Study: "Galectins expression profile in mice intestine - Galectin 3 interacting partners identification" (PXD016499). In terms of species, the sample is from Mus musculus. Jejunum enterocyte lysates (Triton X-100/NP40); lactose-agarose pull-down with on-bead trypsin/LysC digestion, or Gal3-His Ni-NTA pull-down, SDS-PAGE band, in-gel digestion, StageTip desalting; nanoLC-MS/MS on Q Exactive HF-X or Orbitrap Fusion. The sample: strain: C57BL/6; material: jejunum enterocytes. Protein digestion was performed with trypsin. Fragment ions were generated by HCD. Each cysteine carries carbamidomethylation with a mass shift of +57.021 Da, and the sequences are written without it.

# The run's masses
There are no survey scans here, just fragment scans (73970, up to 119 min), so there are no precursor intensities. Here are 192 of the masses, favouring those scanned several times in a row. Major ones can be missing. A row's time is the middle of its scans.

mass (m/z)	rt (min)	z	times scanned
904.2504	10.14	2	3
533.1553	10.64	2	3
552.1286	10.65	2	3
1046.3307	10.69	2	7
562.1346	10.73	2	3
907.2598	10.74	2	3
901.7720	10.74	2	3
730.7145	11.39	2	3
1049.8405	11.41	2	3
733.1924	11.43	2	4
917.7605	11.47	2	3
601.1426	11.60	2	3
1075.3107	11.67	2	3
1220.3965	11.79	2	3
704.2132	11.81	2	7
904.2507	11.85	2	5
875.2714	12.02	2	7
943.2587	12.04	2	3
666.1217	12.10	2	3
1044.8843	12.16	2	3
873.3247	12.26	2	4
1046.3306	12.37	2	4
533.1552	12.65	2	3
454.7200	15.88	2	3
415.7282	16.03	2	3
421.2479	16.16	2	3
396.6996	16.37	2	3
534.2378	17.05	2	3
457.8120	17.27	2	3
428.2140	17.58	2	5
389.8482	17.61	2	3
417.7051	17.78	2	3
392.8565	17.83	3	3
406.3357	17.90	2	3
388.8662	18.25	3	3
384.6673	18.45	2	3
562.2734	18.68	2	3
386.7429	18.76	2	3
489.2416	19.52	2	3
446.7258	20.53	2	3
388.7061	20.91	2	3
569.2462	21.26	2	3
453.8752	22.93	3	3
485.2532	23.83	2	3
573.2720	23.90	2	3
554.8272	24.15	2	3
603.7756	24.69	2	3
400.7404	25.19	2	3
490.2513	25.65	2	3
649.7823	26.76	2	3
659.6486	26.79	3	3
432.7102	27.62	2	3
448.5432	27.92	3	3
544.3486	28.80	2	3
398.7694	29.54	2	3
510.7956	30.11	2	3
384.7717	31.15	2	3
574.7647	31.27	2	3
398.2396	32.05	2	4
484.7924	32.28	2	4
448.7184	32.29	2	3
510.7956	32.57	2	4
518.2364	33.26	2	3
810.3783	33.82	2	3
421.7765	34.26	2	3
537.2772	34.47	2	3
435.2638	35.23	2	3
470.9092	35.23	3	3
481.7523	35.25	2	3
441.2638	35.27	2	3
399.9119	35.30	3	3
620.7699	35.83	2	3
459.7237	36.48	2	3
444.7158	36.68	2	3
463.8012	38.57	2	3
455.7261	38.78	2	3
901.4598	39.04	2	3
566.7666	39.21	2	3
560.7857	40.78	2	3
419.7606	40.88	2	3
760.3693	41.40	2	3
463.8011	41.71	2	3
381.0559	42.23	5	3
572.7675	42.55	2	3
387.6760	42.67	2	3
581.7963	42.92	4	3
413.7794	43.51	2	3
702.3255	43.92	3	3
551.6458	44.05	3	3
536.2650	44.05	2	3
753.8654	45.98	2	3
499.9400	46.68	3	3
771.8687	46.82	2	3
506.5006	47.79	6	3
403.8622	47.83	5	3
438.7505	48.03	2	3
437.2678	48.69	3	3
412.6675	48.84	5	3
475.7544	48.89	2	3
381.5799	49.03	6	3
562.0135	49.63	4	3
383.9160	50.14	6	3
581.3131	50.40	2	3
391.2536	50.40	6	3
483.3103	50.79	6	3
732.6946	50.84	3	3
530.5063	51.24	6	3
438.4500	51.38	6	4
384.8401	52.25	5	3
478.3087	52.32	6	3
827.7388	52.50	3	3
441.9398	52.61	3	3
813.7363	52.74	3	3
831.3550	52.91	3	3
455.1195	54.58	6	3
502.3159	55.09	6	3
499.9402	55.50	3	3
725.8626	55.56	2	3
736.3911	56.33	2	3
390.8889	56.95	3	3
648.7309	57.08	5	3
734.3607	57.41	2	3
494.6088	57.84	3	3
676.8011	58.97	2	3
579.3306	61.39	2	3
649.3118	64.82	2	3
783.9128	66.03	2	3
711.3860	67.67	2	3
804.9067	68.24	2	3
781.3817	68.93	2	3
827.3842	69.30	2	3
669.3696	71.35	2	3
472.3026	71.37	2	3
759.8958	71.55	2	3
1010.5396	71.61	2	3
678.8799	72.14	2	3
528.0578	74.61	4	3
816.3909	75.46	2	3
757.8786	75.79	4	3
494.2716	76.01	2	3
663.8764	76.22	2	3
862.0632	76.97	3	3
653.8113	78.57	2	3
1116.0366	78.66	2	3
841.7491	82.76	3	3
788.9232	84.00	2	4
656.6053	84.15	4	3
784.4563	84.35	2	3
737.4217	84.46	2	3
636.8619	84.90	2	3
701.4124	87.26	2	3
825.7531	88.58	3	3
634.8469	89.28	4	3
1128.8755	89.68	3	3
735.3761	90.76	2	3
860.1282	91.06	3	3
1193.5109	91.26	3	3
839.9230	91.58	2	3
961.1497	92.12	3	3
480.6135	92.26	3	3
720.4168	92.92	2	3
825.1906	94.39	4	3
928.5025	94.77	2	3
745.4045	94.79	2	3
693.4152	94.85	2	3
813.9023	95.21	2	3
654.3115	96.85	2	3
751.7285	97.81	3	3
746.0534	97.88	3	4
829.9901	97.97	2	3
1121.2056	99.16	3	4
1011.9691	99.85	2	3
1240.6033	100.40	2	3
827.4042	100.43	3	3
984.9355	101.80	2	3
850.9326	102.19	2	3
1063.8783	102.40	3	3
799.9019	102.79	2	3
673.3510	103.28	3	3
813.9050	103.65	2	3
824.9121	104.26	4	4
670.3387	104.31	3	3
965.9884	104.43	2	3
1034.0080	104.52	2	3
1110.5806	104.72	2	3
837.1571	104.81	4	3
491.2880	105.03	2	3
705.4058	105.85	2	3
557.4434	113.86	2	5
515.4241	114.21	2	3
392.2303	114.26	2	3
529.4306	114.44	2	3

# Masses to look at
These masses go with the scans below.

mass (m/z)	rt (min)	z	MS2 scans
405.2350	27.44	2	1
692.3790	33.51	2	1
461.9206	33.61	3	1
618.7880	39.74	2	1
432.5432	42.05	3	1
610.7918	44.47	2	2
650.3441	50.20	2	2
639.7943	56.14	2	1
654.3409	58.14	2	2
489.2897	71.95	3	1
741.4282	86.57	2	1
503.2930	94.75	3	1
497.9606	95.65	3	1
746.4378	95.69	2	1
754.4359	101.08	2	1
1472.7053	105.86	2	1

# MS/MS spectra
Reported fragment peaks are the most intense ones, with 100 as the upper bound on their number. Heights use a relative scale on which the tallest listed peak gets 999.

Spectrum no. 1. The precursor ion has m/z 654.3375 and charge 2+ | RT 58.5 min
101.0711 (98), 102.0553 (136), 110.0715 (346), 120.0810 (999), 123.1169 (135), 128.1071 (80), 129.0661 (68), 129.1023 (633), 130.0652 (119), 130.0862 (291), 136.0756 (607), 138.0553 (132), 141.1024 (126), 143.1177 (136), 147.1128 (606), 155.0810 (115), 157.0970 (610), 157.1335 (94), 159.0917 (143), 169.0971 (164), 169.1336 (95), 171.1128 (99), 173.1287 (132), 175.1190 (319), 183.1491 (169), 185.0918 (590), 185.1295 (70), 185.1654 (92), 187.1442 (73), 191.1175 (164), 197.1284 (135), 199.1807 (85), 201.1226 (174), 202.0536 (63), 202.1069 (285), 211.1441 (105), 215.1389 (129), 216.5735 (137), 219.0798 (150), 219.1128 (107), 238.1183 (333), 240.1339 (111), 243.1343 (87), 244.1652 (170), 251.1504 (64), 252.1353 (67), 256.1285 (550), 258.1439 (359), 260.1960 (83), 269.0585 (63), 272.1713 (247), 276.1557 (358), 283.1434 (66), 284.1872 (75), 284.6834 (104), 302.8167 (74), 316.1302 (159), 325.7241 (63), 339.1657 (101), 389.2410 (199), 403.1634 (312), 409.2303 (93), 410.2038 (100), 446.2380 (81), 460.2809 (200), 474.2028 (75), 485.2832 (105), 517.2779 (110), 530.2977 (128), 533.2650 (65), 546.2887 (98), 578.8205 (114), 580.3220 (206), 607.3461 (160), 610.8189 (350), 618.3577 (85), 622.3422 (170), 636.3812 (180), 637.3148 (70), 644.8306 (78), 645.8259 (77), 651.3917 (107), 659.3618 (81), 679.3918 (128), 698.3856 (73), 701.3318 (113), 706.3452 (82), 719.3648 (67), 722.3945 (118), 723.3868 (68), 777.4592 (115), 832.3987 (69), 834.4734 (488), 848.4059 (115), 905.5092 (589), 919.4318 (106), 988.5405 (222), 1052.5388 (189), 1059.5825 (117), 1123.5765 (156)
Fragment assignments: 147.1128 is y(1) +K, 276.1557 is y(2) +E, 389.2410 is y(3) +I, 460.2809 is y(4) +A, 607.3461 is y(5) +F, 777.4592 is y(7) +GL, 834.4734 is y(8) +G, 905.5092 is y(9) +A, 1052.5388 is y(10) +M[Oxidation], 1123.5765 is y(11) +A, 610.8189 is y(12)^2 +P, 185.0918 is b(2) +SP, 256.1285 is b(3) +A, 403.1634 is b(4) +M[Oxidation], 474.2028 is b(5) +A, 701.3318 is b(8) +GGL, 848.4059 is b(9) +F, 919.4318 is b(10) +A, 129.1023 is y(1)-H2O, 130.0862 is y(1)-NH3, 258.1439 is y(2)-H2O, 409.2303 is y(8)-NH3^2, 988.5405 is y(10)-CH4SO, 1059.5825 is y(11)-CH4SO, 578.8205 is y(12)-CH4SO^2, 238.1183 is b(3)-H2O, 339.1657 is b(4)-CH4SO, 410.2038 is b(5)-CH4SO, 157.0970 is a(2), 622.3422 is precursor-CH4SO^2, 645.8259 is precursor-NH3^2, 101.0711 is int. AG-CO, 129.0661 is int. AG, 141.1024 is int. PA-CO, 143.1177 is int. GL-CO, 157.1335 is int. AI-CO, 169.0971 is int. PA, 171.1128 is int. GL, 185.1295 is int. AI, 191.1175 is int. FA-CO, 215.1389 is int. IE-CO, 219.0798 is int. AM[Oxidation], 219.1128 is int. FA, 243.1343 is int. IE, 316.1302 is int. PAM[Oxidation], 102.0553 is Imm-E, 120.0810 is Imm-F
Leading candidate: SPAM[Oxidation]AGGLFAIEK (prob. 99%)

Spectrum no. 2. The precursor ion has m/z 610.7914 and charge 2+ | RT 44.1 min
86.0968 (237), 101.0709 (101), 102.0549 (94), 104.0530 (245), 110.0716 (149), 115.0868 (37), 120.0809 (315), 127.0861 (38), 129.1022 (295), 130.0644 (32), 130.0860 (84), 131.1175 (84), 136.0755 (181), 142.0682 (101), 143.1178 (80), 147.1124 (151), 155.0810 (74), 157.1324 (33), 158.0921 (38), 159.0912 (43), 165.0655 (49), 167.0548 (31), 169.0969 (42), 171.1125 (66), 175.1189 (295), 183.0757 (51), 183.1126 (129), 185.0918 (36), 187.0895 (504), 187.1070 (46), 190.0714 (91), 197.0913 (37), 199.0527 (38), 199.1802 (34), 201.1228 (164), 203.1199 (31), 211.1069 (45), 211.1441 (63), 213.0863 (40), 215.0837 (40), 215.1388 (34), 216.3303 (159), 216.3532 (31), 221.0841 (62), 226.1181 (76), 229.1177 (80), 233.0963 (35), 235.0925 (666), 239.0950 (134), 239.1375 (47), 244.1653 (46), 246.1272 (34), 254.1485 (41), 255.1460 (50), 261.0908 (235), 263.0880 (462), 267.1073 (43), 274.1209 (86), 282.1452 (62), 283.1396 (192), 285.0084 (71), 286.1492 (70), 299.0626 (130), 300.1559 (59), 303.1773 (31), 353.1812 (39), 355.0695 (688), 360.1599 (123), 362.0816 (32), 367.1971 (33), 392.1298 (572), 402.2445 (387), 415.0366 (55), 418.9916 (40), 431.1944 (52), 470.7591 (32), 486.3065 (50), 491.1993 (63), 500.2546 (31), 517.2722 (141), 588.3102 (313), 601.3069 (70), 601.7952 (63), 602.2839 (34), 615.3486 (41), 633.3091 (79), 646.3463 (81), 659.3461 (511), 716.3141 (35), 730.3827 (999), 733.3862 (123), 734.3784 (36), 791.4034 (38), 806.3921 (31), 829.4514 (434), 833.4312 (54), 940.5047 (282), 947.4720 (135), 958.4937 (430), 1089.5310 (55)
Fragment assignments: 175.1189 is y(1) +R, 303.1773 is y(2) +Q, 402.2445 is y(3) +V, 517.2722 is y(4) +D, 588.3102 is y(5) +A, 659.3461 is y(6) +A, 730.3827 is y(7) +A, 829.4514 is y(8) +V, 958.4937 is y(9) +E, 1089.5310 is y(10) +M, 263.0880 is b(2) +MM, 392.1298 is b(3) +E, 491.1993 is b(4) +V, 158.0921 is y(1)-NH3, 286.1492 is y(2)-NH3, 235.0925 is a(2), 602.2839 is precursor-NH3^2, 143.1178 is int. VA-CO, 171.1125 is int. VA, 201.1228 is int. EV-CO, 211.1069 is int. EV-H2O, 229.1177 is int. EV, 233.0963 is int. ME-CO, 261.0908 is int. ME, 282.1452 is int. EVA-H2O, 300.1559 is int. EVA, 360.1599 is int. MEV, 431.1944 is int. MEVA, 101.0709 is Imm-Q, 102.0549 is Imm-E, 104.0530 is Imm-M
Leading candidate: MMEVAAADVQR (prob. 99%)

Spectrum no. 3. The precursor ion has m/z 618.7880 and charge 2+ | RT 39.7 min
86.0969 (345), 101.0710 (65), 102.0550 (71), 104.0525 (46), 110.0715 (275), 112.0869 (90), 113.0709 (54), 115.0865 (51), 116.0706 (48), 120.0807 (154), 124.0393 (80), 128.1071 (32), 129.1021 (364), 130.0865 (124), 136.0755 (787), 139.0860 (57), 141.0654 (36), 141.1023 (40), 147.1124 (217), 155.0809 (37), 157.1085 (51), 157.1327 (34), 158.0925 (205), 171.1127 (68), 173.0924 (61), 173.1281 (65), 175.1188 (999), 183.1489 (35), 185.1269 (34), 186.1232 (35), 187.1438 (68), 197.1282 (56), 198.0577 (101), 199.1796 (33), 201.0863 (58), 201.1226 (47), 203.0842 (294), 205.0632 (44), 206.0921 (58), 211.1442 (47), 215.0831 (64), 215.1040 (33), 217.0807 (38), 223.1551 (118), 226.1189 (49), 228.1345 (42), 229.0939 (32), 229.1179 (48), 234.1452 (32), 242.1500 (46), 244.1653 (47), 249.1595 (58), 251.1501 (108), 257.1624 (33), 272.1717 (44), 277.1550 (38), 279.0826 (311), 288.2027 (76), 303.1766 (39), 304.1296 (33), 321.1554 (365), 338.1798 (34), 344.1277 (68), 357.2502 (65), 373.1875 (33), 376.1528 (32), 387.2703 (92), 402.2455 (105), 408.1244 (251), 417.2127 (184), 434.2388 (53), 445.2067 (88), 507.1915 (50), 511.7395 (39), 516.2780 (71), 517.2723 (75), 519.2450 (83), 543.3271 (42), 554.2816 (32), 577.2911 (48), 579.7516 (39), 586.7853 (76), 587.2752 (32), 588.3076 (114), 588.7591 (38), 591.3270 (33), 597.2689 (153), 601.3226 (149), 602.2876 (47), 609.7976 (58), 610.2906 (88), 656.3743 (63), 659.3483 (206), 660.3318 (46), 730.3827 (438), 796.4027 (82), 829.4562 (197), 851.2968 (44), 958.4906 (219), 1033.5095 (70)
Compared with scan 2, this peptide measures about 15.99 Da heavier. Recurring here: that scan's y(2), y(3), y(4), y(5), y(6), y(7), y(8) and y(9). Shifted by that mass: scan 2's b(2) to 279.0826, b(3) to 408.1244, b(4) to 507.1915.
Fragment assignments: 175.1188 is y(1) +R, 303.1766 is y(2) +Q, 402.2455 is y(3) +V, 517.2723 is y(4) +D, 588.3076 is y(5) +A, 659.3483 is y(6) +A, 730.3827 is y(7) +A, 829.4562 is y(8) +V, 958.4906 is y(9) +E, 279.0826 is b(2) +M[Oxidation]M, 408.1244 is b(3) +E, 507.1915 is b(4) +V, 157.1085 is y(1)-H2O, 158.0925 is y(1)-NH3, 215.0831 is b(2)-CH4SO, 344.1277 is b(3)-CH4SO, 586.7853 is precursor-CH4SO^2, 242.1500 is int. VAA, 101.0710 is Imm-Q, 102.0550 is Imm-E, 104.0525 is Imm-M, 112.0869 is Imm-R-NH3
Leading candidate: M[Oxidation]MEVAAADVQR (prob. 70%); alternatively MM[Oxidation]EVAAADVQR (prob. 25%)
These differ only in where the modification sits.

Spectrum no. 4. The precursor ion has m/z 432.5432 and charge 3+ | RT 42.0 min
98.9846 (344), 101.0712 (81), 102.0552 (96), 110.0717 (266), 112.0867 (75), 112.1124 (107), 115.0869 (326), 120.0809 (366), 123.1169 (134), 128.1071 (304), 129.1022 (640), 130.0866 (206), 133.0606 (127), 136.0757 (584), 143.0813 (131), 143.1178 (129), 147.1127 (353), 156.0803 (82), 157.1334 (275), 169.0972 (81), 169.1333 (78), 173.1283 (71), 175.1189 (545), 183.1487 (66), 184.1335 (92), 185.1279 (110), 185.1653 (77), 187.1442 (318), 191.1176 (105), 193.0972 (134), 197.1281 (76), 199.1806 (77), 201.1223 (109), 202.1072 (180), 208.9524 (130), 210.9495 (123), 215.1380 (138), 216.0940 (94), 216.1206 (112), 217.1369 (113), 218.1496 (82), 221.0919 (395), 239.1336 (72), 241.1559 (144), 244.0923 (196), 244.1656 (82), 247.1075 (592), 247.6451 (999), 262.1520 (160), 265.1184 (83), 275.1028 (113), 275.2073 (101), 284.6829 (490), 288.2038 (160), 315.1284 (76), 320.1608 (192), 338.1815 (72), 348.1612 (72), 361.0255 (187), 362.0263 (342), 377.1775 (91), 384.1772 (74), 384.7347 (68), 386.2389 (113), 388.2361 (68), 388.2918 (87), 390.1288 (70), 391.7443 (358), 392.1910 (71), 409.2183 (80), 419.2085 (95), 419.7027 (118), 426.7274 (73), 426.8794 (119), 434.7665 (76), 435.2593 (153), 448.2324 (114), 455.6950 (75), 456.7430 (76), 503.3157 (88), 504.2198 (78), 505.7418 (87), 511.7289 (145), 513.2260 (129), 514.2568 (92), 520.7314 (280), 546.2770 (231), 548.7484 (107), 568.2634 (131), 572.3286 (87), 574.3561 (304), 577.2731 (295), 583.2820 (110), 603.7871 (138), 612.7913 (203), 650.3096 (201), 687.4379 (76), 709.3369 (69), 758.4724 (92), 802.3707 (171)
Fragment assignments: 147.1127 is y(1) +K, 218.1496 is y(2) +A, 386.2389 is y(4) +PA, 419.7027 is y(8)^2, 520.7314 is y(10)^2 +SD, 577.2731 is y(11)^2 +I, 612.7913 is y(12)^2 +A, 143.0813 is b(2) +AA, 129.1022 is y(1)-H2O, 130.0866 is y(1)-NH3, 201.1223 is y(2)-NH3, 511.7289 is y(10)-H2O^2, 568.2634 is y(11)-H2O^2, 603.7871 is y(12)-H2O^2, 115.0869 is a(2)
Leading candidate: AAISDSVVEPAAK and a calcium ion in place of two protons (+37.947 Da), position not fixed by the fragments (prob. 90%)

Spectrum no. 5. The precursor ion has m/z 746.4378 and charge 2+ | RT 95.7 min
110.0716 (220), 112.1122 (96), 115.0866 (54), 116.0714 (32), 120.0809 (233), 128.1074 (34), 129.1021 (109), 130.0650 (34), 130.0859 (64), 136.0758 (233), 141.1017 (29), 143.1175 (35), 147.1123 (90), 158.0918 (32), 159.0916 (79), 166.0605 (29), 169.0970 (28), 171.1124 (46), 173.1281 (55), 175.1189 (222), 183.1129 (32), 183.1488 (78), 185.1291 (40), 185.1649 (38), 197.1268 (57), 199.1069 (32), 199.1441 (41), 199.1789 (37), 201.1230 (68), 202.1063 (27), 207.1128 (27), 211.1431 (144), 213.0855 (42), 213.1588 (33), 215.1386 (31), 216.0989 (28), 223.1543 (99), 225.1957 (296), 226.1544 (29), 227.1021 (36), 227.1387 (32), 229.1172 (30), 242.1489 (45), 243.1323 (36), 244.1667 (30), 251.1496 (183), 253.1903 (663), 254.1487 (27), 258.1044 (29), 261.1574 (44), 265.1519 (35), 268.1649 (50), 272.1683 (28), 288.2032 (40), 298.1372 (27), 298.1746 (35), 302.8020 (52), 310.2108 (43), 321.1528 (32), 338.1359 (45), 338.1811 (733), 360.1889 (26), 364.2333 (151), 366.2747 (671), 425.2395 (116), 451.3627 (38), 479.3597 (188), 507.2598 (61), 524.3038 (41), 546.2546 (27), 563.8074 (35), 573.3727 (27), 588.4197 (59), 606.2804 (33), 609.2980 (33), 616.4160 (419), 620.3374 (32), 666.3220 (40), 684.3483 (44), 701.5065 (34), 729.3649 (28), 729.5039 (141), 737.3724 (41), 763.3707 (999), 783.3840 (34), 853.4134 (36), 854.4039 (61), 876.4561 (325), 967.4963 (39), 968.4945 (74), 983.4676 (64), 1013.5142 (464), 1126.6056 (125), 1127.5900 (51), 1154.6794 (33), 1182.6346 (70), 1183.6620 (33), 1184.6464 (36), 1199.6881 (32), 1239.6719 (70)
Fragment assignments: 175.1189 is y(1) +R, 338.1811 is y(2) +Y, 609.2980 is y(5) +GVD, 666.3220 is y(6) +G, 763.3707 is y(7) +P, 876.4561 is y(8) +L, 1013.5142 is y(9) +H, 507.2598 is y(9)^2, 1126.6056 is y(10) +I, 563.8074 is y(10)^2, 1239.6719 is y(11) +L, 620.3374 is y(11)^2, 253.1903 is b(2) +[Delta:H(2)C(2)]-LL, 366.2747 is b(3) +L, 479.3597 is b(4) +I, 616.4160 is b(5) +H, 729.5039 is b(6) +L, 1154.6794 is b(11), 158.0918 is y(1)-NH3, 321.1528 is y(2)-NH3, 112.1122 is a(1), 225.1957 is a(2), 451.3627 is a(4), 588.4197 is a(5), 701.5065 is a(6), 183.1488 is int. LP-CO, 211.1431 is int. LP, 223.1543 is int. IH-CO, 251.1496 is int. IH, 268.1649 is int. LPG, 364.2333 is int. LIH, 110.0716 is Imm-H, 136.0758 is Imm-Y
Leading candidate: [Delta:H(2)C(2)]-LLLIHLPGGVDYR (prob. 90%)

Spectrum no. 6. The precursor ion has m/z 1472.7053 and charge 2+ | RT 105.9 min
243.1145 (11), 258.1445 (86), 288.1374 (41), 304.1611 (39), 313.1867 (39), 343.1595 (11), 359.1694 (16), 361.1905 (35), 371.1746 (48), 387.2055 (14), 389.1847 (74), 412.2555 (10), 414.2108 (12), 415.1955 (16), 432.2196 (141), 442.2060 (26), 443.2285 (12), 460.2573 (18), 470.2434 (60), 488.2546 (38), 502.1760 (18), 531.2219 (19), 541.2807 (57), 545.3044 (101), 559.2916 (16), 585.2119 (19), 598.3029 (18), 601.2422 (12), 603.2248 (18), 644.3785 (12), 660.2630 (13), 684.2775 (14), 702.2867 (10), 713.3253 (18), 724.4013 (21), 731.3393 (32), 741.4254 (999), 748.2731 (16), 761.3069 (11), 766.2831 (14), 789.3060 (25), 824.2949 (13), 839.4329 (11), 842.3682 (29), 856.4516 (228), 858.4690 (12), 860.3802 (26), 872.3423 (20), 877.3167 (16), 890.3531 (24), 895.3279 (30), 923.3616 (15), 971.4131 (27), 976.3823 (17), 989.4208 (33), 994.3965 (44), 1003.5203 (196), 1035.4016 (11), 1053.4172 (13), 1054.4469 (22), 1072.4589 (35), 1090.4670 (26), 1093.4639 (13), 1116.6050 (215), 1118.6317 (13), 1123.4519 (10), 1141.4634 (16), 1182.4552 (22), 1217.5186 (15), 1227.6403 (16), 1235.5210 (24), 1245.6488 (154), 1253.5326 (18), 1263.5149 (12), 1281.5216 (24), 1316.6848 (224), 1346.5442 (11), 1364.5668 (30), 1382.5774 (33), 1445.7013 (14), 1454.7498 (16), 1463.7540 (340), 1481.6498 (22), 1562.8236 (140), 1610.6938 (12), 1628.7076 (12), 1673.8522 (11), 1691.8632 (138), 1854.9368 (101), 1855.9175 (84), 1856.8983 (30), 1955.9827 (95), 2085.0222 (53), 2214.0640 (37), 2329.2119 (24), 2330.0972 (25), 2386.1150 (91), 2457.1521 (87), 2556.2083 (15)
Fragment assignments: 304.1611 is y(2) +ER, 432.2196 is y(3) +Q, 545.3044 is y(4) +I, 644.3785 is y(5) +V, 741.4254 is y(6) +P, 856.4516 is y(7) +D, 1003.5203 is y(8) +F, 1116.6050 is y(9) +L, 1245.6488 is y(10) +E, 1316.6848 is y(11) +A, 1463.7540 is y(12) +F, 1562.8236 is y(13) +V, 1691.8632 is y(14) +E, 1854.9368 is y(15) +Y, 1955.9827 is y(16) +T, 2085.0222 is y(17) +E, 2214.0640 is y(18) +E, 2386.1150 is y(20) +GD, 2457.1521 is y(21) +A, 2556.2083 is y(22) +V, 258.1445 is b(3) +TVG, 389.1847 is b(4) +M, 488.2546 is b(5) +V, 559.2916 is b(6) +A, 731.3393 is b(8) +GD, 860.3802 is b(9) +E, 989.4208 is b(10) +E, 1090.4670 is b(11) +T, 1253.5326 is b(12) +Y, 1382.5774 is b(13) +E, 1481.6498 is b(14) +V, 1628.7076 is b(15) +F, 414.2108 is y(3)-H2O, 415.1955 is y(3)-NH3, 724.4013 is y(6)-NH3, 839.4329 is y(7)-NH3, 1227.6403 is y(10)-H2O, 1673.8522 is y(14)-H2O, 371.1746 is b(4)-H2O, 470.2434 is b(5)-H2O, 541.2807 is b(6)-H2O, 598.3029 is b(7)-H2O, 713.3253 is b(8)-H2O, 842.3682 is b(9)-H2O, 971.4131 is b(10)-H2O, 1072.4589 is b(11)-H2O, 1235.5210 is b(12)-H2O, 1364.5668 is b(13)-H2O, 1610.6938 is b(15)-H2O, 361.1905 is a(4), 460.2573 is a(5), 288.1374 is int. VGM, 343.1595 is int. VAGD, 387.2055 is int. VGMV
Leading candidate: TVGMVAGDEETYEVFAELFDPVIQER (prob. 99%)

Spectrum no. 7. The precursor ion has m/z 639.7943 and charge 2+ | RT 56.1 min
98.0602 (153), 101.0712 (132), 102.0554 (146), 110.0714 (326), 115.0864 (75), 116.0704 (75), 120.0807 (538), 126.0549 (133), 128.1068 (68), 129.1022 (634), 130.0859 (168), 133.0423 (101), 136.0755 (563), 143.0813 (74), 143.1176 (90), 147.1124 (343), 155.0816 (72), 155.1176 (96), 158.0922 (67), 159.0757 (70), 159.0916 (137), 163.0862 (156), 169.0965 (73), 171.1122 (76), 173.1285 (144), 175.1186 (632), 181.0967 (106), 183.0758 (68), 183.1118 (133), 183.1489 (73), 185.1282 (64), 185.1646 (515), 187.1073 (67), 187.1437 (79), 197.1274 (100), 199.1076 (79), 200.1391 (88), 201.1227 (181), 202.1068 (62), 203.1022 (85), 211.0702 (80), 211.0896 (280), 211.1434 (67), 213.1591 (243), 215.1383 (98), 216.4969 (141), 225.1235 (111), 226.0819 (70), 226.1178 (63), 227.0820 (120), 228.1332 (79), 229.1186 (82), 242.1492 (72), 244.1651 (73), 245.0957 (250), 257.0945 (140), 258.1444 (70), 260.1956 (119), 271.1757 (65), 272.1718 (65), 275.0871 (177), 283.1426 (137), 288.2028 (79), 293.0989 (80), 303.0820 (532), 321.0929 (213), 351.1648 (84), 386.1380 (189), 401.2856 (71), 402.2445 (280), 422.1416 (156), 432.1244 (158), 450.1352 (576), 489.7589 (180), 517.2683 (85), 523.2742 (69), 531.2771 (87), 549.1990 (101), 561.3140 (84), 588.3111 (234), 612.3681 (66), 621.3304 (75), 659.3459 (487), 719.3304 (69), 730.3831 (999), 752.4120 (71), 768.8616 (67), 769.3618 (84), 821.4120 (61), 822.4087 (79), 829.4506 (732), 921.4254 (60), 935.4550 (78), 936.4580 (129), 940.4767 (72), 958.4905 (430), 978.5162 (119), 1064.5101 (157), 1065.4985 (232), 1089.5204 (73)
Fragment assignments: 175.1186 is y(1) +R, 402.2445 is y(3) +VQ, 517.2683 is y(4) +D, 588.3111 is y(5) +A, 659.3459 is y(6) +A, 730.3831 is y(7) +A, 829.4506 is y(8) +V, 958.4905 is y(9) +E, 321.0929 is b(2) +[Acetyl]-MM[Oxidation], 450.1352 is b(3) +E, 549.1990 is b(4) +V, 158.0922 is y(1)-NH3, 940.4767 is y(9)-H2O, 257.0945 is b(2)-CH4SO, 303.0820 is b(2)-H2O, 386.1380 is b(3)-CH4SO, 432.1244 is b(3)-H2O, 293.0989 is a(2), 422.1416 is a(3), 242.1492 is int. VAA, 101.0712 is Imm-Q, 102.0554 is Imm-E
Leading candidate: [Acetyl]-MM[Oxidation]EVAAADVQR (prob. 45%); alternatively [Acetyl]-M[Oxidation]MEVAAADVQR (prob. 30%)
These differ only in where the modification sits.

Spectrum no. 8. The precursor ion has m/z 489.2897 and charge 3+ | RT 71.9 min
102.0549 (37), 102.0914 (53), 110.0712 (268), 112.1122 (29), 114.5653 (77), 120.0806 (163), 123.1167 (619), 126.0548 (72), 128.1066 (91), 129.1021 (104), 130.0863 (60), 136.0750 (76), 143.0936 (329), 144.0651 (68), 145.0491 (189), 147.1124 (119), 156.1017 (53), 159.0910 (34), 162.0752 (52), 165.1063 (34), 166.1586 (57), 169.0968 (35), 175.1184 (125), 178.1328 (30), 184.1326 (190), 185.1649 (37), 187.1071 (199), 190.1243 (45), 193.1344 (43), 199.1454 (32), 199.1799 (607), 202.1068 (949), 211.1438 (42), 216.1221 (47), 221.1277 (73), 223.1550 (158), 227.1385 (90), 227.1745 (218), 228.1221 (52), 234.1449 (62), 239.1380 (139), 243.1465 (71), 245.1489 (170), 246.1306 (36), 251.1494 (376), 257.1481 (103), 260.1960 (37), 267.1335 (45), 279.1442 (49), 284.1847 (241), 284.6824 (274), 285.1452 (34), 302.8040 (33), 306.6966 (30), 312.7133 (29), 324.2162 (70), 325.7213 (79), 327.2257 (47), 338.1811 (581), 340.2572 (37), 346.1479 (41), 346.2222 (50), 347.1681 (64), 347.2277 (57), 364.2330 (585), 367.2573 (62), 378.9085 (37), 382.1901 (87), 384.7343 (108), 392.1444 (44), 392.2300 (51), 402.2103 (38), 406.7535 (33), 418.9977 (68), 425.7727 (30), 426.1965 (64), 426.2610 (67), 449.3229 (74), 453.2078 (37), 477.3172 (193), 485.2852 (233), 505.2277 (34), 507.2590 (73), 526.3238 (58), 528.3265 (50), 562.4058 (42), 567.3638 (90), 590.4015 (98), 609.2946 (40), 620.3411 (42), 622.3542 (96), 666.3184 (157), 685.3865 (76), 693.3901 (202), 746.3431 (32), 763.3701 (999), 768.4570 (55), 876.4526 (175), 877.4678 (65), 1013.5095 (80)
Against scan 5, this peptide measures about 26.01 Da lighter. The peaks in common include that scan's y(2), y(5), y(6), y(7), y(8), y(9), y(9)^2 and y(11)^2. Moved by the same mass: scan 5's b(2) to 227.1745, b(3) to 340.2572, b(5) to 590.4015.
Fragment assignments: 175.1184 is y(1) +R, 338.1811 is y(2) +Y, 453.2078 is y(3) +D, 609.2946 is y(5) +GV, 666.3184 is y(6) +G, 763.3701 is y(7) +P, 382.1901 is y(7)^2, 876.4526 is y(8) +L, 1013.5095 is y(9) +H, 507.2590 is y(9)^2, 620.3411 is y(11)^2 +LI, 227.1745 is b(2) +LL, 340.2572 is b(3) +L, 590.4015 is b(5) +IH, 746.3431 is y(7)-NH3, 199.1799 is a(2), 562.4058 is a(5), 364.2330 is int. LIH, 426.1965 is int. PGGVD, 477.3172 is int. LLIH, 110.0712 is Imm-H, 136.0750 is Imm-Y
Leading candidate: LLLIHLPGGVDYR (prob. 99%)

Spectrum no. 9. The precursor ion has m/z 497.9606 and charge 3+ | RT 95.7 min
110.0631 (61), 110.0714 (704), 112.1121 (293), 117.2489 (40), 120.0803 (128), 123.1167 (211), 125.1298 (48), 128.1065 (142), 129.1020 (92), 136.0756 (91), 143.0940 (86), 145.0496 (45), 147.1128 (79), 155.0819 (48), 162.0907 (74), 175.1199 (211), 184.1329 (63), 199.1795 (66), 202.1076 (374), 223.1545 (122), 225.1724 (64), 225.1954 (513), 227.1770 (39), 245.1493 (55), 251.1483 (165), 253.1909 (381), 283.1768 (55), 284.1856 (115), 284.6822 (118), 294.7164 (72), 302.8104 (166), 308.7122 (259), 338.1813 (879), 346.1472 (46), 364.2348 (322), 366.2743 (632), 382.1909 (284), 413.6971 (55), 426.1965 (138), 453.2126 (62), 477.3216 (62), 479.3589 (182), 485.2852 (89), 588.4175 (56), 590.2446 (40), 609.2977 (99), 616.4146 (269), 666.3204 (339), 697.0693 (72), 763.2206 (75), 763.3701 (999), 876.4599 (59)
The same neutral mass as scan 5, at another charge and at about the same time. Shared peaks include that scan's b(4), b(5), y(1), y(2), y(5), y(6), y(7) and y(8).
Fragment assignments: 175.1199 is y(1) +R, 338.1813 is y(2) +Y, 453.2126 is y(3) +D, 609.2977 is y(5) +GV, 666.3204 is y(6) +G, 763.3701 is y(7) +P, 382.1909 is y(7)^2, 876.4599 is y(8) +L, 253.1909 is b(2) +[Delta:H(2)C(2)]-LL, 366.2743 is b(3) +L, 479.3589 is b(4) +I, 616.4146 is b(5) +H, 308.7122 is b(5)^2, 112.1121 is a(1), 225.1954 is a(2), 155.0819 is int. PG, 199.1795 is int. LL-CO, 223.1545 is int. IH-CO, 227.1770 is int. LL, 251.1483 is int. IH, 364.2348 is int. LIH, 426.1965 is int. PGGVD, 477.3216 is int. LLIH, 110.0714 is Imm-H, 136.0756 is Imm-Y
Leading candidate: [Delta:H(2)C(2)]-LLLIHLPGGVDYR (prob. 90%)

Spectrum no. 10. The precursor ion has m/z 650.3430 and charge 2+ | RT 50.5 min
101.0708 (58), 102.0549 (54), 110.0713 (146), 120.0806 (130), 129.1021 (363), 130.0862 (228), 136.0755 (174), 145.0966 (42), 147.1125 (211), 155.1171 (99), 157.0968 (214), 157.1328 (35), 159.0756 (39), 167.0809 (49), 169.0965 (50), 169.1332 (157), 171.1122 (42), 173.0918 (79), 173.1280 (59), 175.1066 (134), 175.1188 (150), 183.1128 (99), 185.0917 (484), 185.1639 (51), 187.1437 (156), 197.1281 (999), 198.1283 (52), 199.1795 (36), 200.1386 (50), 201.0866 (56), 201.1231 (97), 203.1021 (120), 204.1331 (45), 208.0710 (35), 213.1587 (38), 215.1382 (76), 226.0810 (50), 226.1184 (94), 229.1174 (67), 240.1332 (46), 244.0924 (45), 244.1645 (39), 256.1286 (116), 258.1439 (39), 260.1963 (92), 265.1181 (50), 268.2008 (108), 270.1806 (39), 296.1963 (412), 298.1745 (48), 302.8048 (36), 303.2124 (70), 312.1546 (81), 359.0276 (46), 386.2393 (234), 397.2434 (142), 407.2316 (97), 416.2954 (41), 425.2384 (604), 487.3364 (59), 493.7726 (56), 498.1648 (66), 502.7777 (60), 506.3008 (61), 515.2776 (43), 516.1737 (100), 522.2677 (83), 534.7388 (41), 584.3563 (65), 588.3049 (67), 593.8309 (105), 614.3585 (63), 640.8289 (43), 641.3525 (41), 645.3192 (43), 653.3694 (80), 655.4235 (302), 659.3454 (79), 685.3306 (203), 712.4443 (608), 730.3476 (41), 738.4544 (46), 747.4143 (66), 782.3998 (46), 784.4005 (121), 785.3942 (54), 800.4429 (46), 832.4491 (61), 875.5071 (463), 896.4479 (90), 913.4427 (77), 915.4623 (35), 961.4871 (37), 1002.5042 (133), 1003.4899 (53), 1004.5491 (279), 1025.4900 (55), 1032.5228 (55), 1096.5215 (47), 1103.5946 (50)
Fragment assignments: 147.1125 is y(1) +K, 386.2393 is y(4) +PAA, 515.2776 is y(5) +E, 614.3585 is y(6) +V, 800.4429 is y(8) +SV, 915.4623 is y(9) +D, 1002.5042 is y(10) +S, 593.8309 is y(12)^2 +AI, 185.0917 is b(2) +[Acetyl]-AA, 298.1745 is b(3) +I, 785.3942 is b(8), 129.1021 is y(1)-H2O, 130.0862 is y(1)-NH3, 200.1386 is y(2)-H2O, 201.1231 is y(2)-NH3, 167.0809 is b(2)-H2O, 896.4479 is b(9)-H2O, 157.0968 is a(2), 270.1806 is a(3), 102.0549 is Imm-E
Leading candidate: [Acetyl]-AAISDSVVEPAAK (prob. 85%)

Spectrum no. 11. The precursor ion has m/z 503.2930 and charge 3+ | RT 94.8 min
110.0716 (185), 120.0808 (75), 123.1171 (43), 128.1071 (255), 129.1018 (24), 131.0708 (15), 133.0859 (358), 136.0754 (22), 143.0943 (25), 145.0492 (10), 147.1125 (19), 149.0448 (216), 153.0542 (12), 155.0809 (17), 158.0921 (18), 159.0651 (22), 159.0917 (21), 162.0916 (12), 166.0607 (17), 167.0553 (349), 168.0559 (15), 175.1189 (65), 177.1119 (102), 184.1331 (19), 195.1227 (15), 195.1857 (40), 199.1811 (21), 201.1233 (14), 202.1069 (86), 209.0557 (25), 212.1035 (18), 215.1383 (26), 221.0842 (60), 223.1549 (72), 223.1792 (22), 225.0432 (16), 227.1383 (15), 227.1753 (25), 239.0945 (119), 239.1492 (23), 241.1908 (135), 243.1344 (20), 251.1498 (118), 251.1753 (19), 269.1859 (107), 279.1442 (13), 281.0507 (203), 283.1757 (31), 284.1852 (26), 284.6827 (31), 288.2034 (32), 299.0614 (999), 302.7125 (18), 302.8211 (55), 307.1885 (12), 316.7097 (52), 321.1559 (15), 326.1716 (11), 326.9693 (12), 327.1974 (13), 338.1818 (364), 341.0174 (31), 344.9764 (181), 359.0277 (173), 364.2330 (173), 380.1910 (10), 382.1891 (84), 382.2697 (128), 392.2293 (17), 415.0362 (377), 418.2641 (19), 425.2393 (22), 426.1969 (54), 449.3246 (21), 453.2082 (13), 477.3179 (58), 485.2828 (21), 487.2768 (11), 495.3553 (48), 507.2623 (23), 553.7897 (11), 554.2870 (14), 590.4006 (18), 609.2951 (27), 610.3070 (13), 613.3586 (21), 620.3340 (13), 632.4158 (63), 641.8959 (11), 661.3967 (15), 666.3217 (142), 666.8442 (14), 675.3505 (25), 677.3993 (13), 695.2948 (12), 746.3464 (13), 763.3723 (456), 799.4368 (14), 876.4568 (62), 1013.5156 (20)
Against scan 8, the neutral mass is about 42.01 Da heavier. Recurring here: that scan's y(3), y(5), y(6), y(7), y(7)^2, y(8), y(9) and y(9)^2. Moved by the same mass: scan 8's b(2) to 269.1859, b(3) to 382.2697, b(5) to 632.4158.
Fragment assignments: 175.1189 is y(1) +R, 338.1818 is y(2) +Y, 453.2082 is y(3) +D, 609.2951 is y(5) +GV, 666.3217 is y(6) +G, 763.3723 is y(7) +P, 382.1891 is y(7)^2, 876.4568 is y(8) +L, 1013.5156 is y(9) +H, 507.2623 is y(9)^2, 269.1859 is b(2) +[Acetyl]-LL, 382.2697 is b(3) +L, 495.3553 is b(4) +I, 632.4158 is b(5) +H, 316.7097 is b(5)^2, 158.0921 is y(1)-NH3, 321.1559 is y(2)-NH3, 746.3464 is y(7)-NH3, 251.1753 is b(2)-H2O, 128.1071 is a(1), 241.1908 is a(2), 212.1035 is int. PGG, 364.2330 is int. LIH, 426.1969 is int. PGGVD, 477.3179 is int. LLIH, 110.0716 is Imm-H, 136.0754 is Imm-Y
Leading candidate: [Acetyl]-LLLIHLPGGVDYR (prob. 85%)

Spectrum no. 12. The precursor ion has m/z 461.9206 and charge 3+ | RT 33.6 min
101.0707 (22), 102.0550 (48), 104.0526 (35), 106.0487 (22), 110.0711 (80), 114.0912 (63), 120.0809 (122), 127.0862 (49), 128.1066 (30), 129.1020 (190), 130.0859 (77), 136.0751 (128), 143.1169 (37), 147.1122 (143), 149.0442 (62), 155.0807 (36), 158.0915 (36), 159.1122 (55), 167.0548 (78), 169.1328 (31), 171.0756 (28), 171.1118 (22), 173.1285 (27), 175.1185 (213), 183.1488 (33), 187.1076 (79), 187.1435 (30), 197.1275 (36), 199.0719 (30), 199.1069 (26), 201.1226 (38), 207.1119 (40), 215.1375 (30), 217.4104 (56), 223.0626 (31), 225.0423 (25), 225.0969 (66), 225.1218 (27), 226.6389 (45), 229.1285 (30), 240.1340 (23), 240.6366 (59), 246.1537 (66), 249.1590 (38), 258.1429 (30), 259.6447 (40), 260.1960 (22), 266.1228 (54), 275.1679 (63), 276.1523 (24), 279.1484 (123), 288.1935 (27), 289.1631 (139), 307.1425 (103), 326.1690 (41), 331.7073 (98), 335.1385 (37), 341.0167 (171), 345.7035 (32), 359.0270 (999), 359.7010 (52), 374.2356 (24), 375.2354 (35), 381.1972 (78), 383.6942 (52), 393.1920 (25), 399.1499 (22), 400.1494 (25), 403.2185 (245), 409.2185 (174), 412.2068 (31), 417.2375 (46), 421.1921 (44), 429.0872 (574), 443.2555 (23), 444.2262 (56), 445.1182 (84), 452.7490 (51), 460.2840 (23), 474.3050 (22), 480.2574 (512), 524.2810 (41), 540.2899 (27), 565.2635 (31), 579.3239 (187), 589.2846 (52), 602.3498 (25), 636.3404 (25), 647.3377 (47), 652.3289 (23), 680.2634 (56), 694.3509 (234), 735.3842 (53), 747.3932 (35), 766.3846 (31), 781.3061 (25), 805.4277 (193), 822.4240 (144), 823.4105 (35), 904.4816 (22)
Fragment assignments: 175.1185 is y(1) +R, 246.1537 is y(2) +A, 409.2185 is y(3) +Y, 480.2574 is y(4) +A, 579.3239 is y(5) +V, 694.3509 is y(6) +D, 904.4816 is y(8) +PL, 225.0969 is b(2) +SH, 381.1972 is b(3) +R, 240.6366 is b(4)^2 +V, 289.1631 is b(5)^2 +P, 345.7035 is b(6)^2 +L, 805.4277 is b(7) +D, 403.2185 is b(7)^2, 452.7490 is b(8)^2 +V, 158.0915 is y(1)-NH3, 229.1285 is y(2)-NH3, 326.1690 is int. PLD, 110.0711 is Imm-H, 136.0751 is Imm-Y
Leading candidate: SHRVPLDVAYAR (prob. 99%)

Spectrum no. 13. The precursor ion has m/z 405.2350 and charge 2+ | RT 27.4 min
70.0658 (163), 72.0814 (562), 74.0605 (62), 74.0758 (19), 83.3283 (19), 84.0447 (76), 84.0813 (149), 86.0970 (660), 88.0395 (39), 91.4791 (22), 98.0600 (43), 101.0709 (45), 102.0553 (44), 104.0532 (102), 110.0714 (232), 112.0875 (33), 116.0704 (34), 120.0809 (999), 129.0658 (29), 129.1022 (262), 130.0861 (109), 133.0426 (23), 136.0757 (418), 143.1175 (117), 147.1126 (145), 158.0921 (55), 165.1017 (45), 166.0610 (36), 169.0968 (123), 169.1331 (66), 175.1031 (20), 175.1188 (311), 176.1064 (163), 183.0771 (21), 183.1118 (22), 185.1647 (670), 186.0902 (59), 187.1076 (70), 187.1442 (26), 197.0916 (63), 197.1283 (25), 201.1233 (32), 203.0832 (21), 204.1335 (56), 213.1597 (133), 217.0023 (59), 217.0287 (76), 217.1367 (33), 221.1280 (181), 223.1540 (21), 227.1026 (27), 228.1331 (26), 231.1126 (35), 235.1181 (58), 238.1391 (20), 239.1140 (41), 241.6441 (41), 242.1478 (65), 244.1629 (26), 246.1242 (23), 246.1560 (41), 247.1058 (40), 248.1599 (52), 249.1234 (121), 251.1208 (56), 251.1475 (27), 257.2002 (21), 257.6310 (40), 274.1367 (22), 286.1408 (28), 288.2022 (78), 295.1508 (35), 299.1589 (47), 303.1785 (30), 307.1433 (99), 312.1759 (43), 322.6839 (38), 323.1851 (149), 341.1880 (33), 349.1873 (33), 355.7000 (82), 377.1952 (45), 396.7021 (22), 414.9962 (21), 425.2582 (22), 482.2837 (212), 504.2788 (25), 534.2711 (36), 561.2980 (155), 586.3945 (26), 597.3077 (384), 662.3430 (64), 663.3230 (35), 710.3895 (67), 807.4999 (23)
Fragment assignments: 175.1188 is y(1) +R, 312.1759 is y(2) +H, 425.2582 is y(3) +L, 482.2837 is y(4) +G, 241.6441 is y(4)^2, 597.3077 is y(5) +D, 299.1589 is y(5)^2, 710.3895 is y(6) +L, 355.7000 is y(6)^2, 213.1597 is b(2) +VL, 158.0921 is y(1)-NH3, 295.1508 is y(2)-NH3, 185.1647 is a(2), 286.1408 is int. LDG, 72.0814 is Imm-V, 86.0970 is Imm-L/I, 88.0395 is Imm-D, 110.0714 is Imm-H, 112.0875 is Imm-R-NH3
Leading candidate: VLDGLHR (prob. 99%)

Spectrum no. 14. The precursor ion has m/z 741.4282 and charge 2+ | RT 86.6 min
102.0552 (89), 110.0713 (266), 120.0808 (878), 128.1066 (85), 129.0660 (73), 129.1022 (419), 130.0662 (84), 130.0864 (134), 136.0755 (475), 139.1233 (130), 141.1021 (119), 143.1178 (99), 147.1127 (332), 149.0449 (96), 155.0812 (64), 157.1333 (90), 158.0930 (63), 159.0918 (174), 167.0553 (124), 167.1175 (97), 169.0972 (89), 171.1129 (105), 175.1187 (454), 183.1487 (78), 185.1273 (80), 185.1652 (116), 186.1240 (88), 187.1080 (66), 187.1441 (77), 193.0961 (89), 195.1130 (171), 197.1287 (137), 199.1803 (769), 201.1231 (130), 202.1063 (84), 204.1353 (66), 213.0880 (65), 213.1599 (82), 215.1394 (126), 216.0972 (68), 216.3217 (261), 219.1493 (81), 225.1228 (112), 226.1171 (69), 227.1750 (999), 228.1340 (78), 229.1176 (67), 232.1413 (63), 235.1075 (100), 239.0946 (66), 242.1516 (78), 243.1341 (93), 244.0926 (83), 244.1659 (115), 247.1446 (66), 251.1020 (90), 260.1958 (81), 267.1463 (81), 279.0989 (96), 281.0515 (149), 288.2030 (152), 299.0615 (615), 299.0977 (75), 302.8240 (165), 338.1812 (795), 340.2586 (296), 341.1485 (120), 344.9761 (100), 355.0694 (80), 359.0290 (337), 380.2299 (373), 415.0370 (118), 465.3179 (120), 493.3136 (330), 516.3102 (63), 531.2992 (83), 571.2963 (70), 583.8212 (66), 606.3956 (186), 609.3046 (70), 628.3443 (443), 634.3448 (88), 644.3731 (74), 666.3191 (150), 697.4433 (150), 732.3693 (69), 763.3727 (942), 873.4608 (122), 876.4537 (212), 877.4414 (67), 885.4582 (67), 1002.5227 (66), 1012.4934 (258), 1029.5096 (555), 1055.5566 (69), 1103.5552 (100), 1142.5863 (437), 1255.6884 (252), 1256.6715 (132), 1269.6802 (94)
Against scan 8, this peptide measures about 15.99 Da heavier. Shared peaks include that scan's b(2), b(3), y(1), y(2), y(6), y(7) and y(8). Moved by the same mass, divided by the ion's charge: scan 8's b(5) to 606.3956, y(9) to 1029.5096, y(11)^2 to 628.3443.
Fragment assignments: 175.1187 is y(1) +R, 338.1812 is y(2) +Y, 666.3191 is y(6), 763.3727 is y(7) +P, 876.4537 is y(8) +L, 1029.5096 is y(9) +H[Oxidation], 1142.5863 is y(10) +I, 1255.6884 is y(11) +L, 628.3443 is y(11)^2, 227.1750 is b(2) +LL, 340.2586 is b(3) +L, 606.3956 is b(5) +IH[Oxidation], 158.0930 is y(1)-NH3, 199.1803 is a(2), 155.0812 is int. PG, 251.1020 is int. DY-CO, 267.1463 is int. IH[Oxidation], 279.0989 is int. DY, 380.2299 is int. LIH[Oxidation], 493.3136 is int. LLIH[Oxidation], 110.0713 is Imm-H, 136.0755 is Imm-Y
Leading candidate: LLLIH[Oxidation]LPGGVDYR (prob. 90%)

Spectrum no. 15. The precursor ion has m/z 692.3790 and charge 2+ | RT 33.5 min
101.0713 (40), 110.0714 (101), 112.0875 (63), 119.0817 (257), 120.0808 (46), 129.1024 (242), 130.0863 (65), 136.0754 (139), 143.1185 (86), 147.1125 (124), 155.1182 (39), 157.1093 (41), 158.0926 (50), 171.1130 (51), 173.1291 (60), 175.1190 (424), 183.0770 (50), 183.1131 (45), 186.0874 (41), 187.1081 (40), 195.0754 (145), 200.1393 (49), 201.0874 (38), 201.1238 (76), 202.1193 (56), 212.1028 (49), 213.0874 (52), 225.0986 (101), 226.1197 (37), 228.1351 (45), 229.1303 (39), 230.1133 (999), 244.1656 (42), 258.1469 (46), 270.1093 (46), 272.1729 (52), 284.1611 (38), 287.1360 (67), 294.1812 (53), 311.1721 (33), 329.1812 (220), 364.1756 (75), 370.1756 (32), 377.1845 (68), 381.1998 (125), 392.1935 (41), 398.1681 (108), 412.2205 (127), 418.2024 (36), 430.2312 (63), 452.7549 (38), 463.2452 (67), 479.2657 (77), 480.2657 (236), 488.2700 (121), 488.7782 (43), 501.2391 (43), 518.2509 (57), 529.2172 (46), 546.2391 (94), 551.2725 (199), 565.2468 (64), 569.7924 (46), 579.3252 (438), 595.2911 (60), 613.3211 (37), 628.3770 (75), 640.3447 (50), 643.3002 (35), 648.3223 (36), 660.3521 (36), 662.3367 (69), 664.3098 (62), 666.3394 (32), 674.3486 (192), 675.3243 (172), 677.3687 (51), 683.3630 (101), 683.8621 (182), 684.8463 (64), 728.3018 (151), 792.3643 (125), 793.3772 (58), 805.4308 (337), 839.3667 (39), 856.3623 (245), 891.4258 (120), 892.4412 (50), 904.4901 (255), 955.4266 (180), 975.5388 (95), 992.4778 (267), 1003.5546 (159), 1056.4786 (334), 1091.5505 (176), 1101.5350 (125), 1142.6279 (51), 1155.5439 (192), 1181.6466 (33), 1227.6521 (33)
Same neutral mass as scan 12, at another charge and at about the same time. Shared peaks include scan 12's b(2), b(3), b(7), b(8)^2, y(1) and y(5).
Fragment assignments: 175.1190 is y(1) +R, 579.3252 is y(5), 1003.5546 is y(9), 225.0986 is b(2) +SH, 381.1998 is b(3) +R, 480.2657 is b(4) +V, 805.4308 is b(7) +PLD, 904.4901 is b(8) +V, 452.7549 is b(8)^2, 975.5388 is b(9) +A, 488.2700 is b(9)^2, 157.1093 is y(1)-H2O, 158.0926 is y(1)-NH3, 229.1303 is y(2)-NH3, 392.1935 is y(3)-NH3, 1142.6279 is y(10)-NH3, 640.3447 is y(11)-NH3^2, 364.1756 is b(3)-NH3, 463.2452 is b(4)-NH3, 479.2657 is b(9)-H2O^2, 683.8621 is precursor-NH3^2, 110.0714 is Imm-H, 112.0875 is Imm-R-NH3, 136.0754 is Imm-Y
Leading candidate: SHRVPLDVAYAR (prob. 99%)
Likely also present: TQVTVQYM[Oxidation]QDR, charge 2, m/z 692.83; its peaks: 230.1133 is b(2), 329.1812 is b(3), 418.2024 is y(3), 430.2312 is b(4), 728.3018 is y(5), 856.3623 is y(6), 955.4266 is y(7), 1056.4786 is y(8), 1155.5439 is y(9)

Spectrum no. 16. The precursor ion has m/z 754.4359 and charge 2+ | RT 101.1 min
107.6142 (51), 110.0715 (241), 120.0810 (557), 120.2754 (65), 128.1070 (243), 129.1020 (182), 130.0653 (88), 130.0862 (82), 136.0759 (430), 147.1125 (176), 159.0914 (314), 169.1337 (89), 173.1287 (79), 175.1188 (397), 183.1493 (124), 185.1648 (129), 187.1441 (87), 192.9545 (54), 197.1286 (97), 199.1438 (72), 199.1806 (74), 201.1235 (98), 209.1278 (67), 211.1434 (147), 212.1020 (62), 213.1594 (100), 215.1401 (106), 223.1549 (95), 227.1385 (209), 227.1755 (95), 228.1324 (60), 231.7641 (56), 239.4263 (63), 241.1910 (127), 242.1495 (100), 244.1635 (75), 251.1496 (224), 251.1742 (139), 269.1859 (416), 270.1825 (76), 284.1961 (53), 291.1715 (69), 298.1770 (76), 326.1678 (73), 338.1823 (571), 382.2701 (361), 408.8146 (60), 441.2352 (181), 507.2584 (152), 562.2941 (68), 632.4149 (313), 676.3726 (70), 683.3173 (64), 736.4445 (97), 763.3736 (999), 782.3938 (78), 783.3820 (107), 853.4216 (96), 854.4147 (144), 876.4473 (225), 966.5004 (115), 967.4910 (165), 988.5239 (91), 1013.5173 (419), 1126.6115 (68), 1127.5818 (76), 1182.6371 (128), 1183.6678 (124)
Same neutral mass as scan 11, in a different charge state, but 6 min later. Shared peaks include scan 11's b(2), b(3), b(5), y(1), y(2), y(7), y(9) and y(9)^2.
Fragment assignments: 175.1188 is y(1) +R, 338.1823 is y(2) +Y, 763.3736 is y(7), 1013.5173 is y(9) +HL, 507.2584 is y(9)^2, 269.1859 is b(2) +[Acetyl]-LL, 382.2701 is b(3) +L, 632.4149 is b(5) +IH, 251.1742 is b(2)-H2O, 128.1070 is a(1), 241.1910 is a(2), 183.1493 is int. LP-CO, 199.1806 is int. LL-CO, 211.1434 is int. LP, 212.1020 is int. PGG, 223.1549 is int. IH-CO, 227.1755 is int. LL, 251.1496 is int. IH, 110.0715 is Imm-H, 136.0759 is Imm-Y
Leading candidate: [Acetyl]-LLLIHLPGGVDYR (prob. 85%)

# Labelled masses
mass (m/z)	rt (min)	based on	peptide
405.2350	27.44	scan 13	VLDGLHR
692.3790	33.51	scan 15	SHRVPLDVAYAR
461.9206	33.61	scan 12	SHRVPLDVAYAR
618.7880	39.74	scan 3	M[Oxidation]MEVAAADVQR (site uncertain)
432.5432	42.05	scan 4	AAISDSVVEPAAK with a calcium ion in place of two protons (+37.947 Da); the site is not settled
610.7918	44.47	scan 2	MMEVAAADVQR
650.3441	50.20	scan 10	[Acetyl]-AAISDSVVEPAAK
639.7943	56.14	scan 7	[Acetyl]-MM[Oxidation]EVAAADVQR (only a guess)
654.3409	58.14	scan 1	SPAM[Oxidation]AGGLFAIEK
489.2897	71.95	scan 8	LLLIHLPGGVDYR
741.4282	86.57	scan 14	LLLIH[Oxidation]LPGGVDYR
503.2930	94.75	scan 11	[Acetyl]-LLLIHLPGGVDYR
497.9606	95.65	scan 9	[Delta:H(2)C(2)]-LLLIHLPGGVDYR
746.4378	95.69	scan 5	[Delta:H(2)C(2)]-LLLIHLPGGVDYR
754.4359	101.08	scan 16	[Acetyl]-LLLIHLPGGVDYR
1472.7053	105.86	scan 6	TVGMVAGDEETYEVFAELFDPVIQER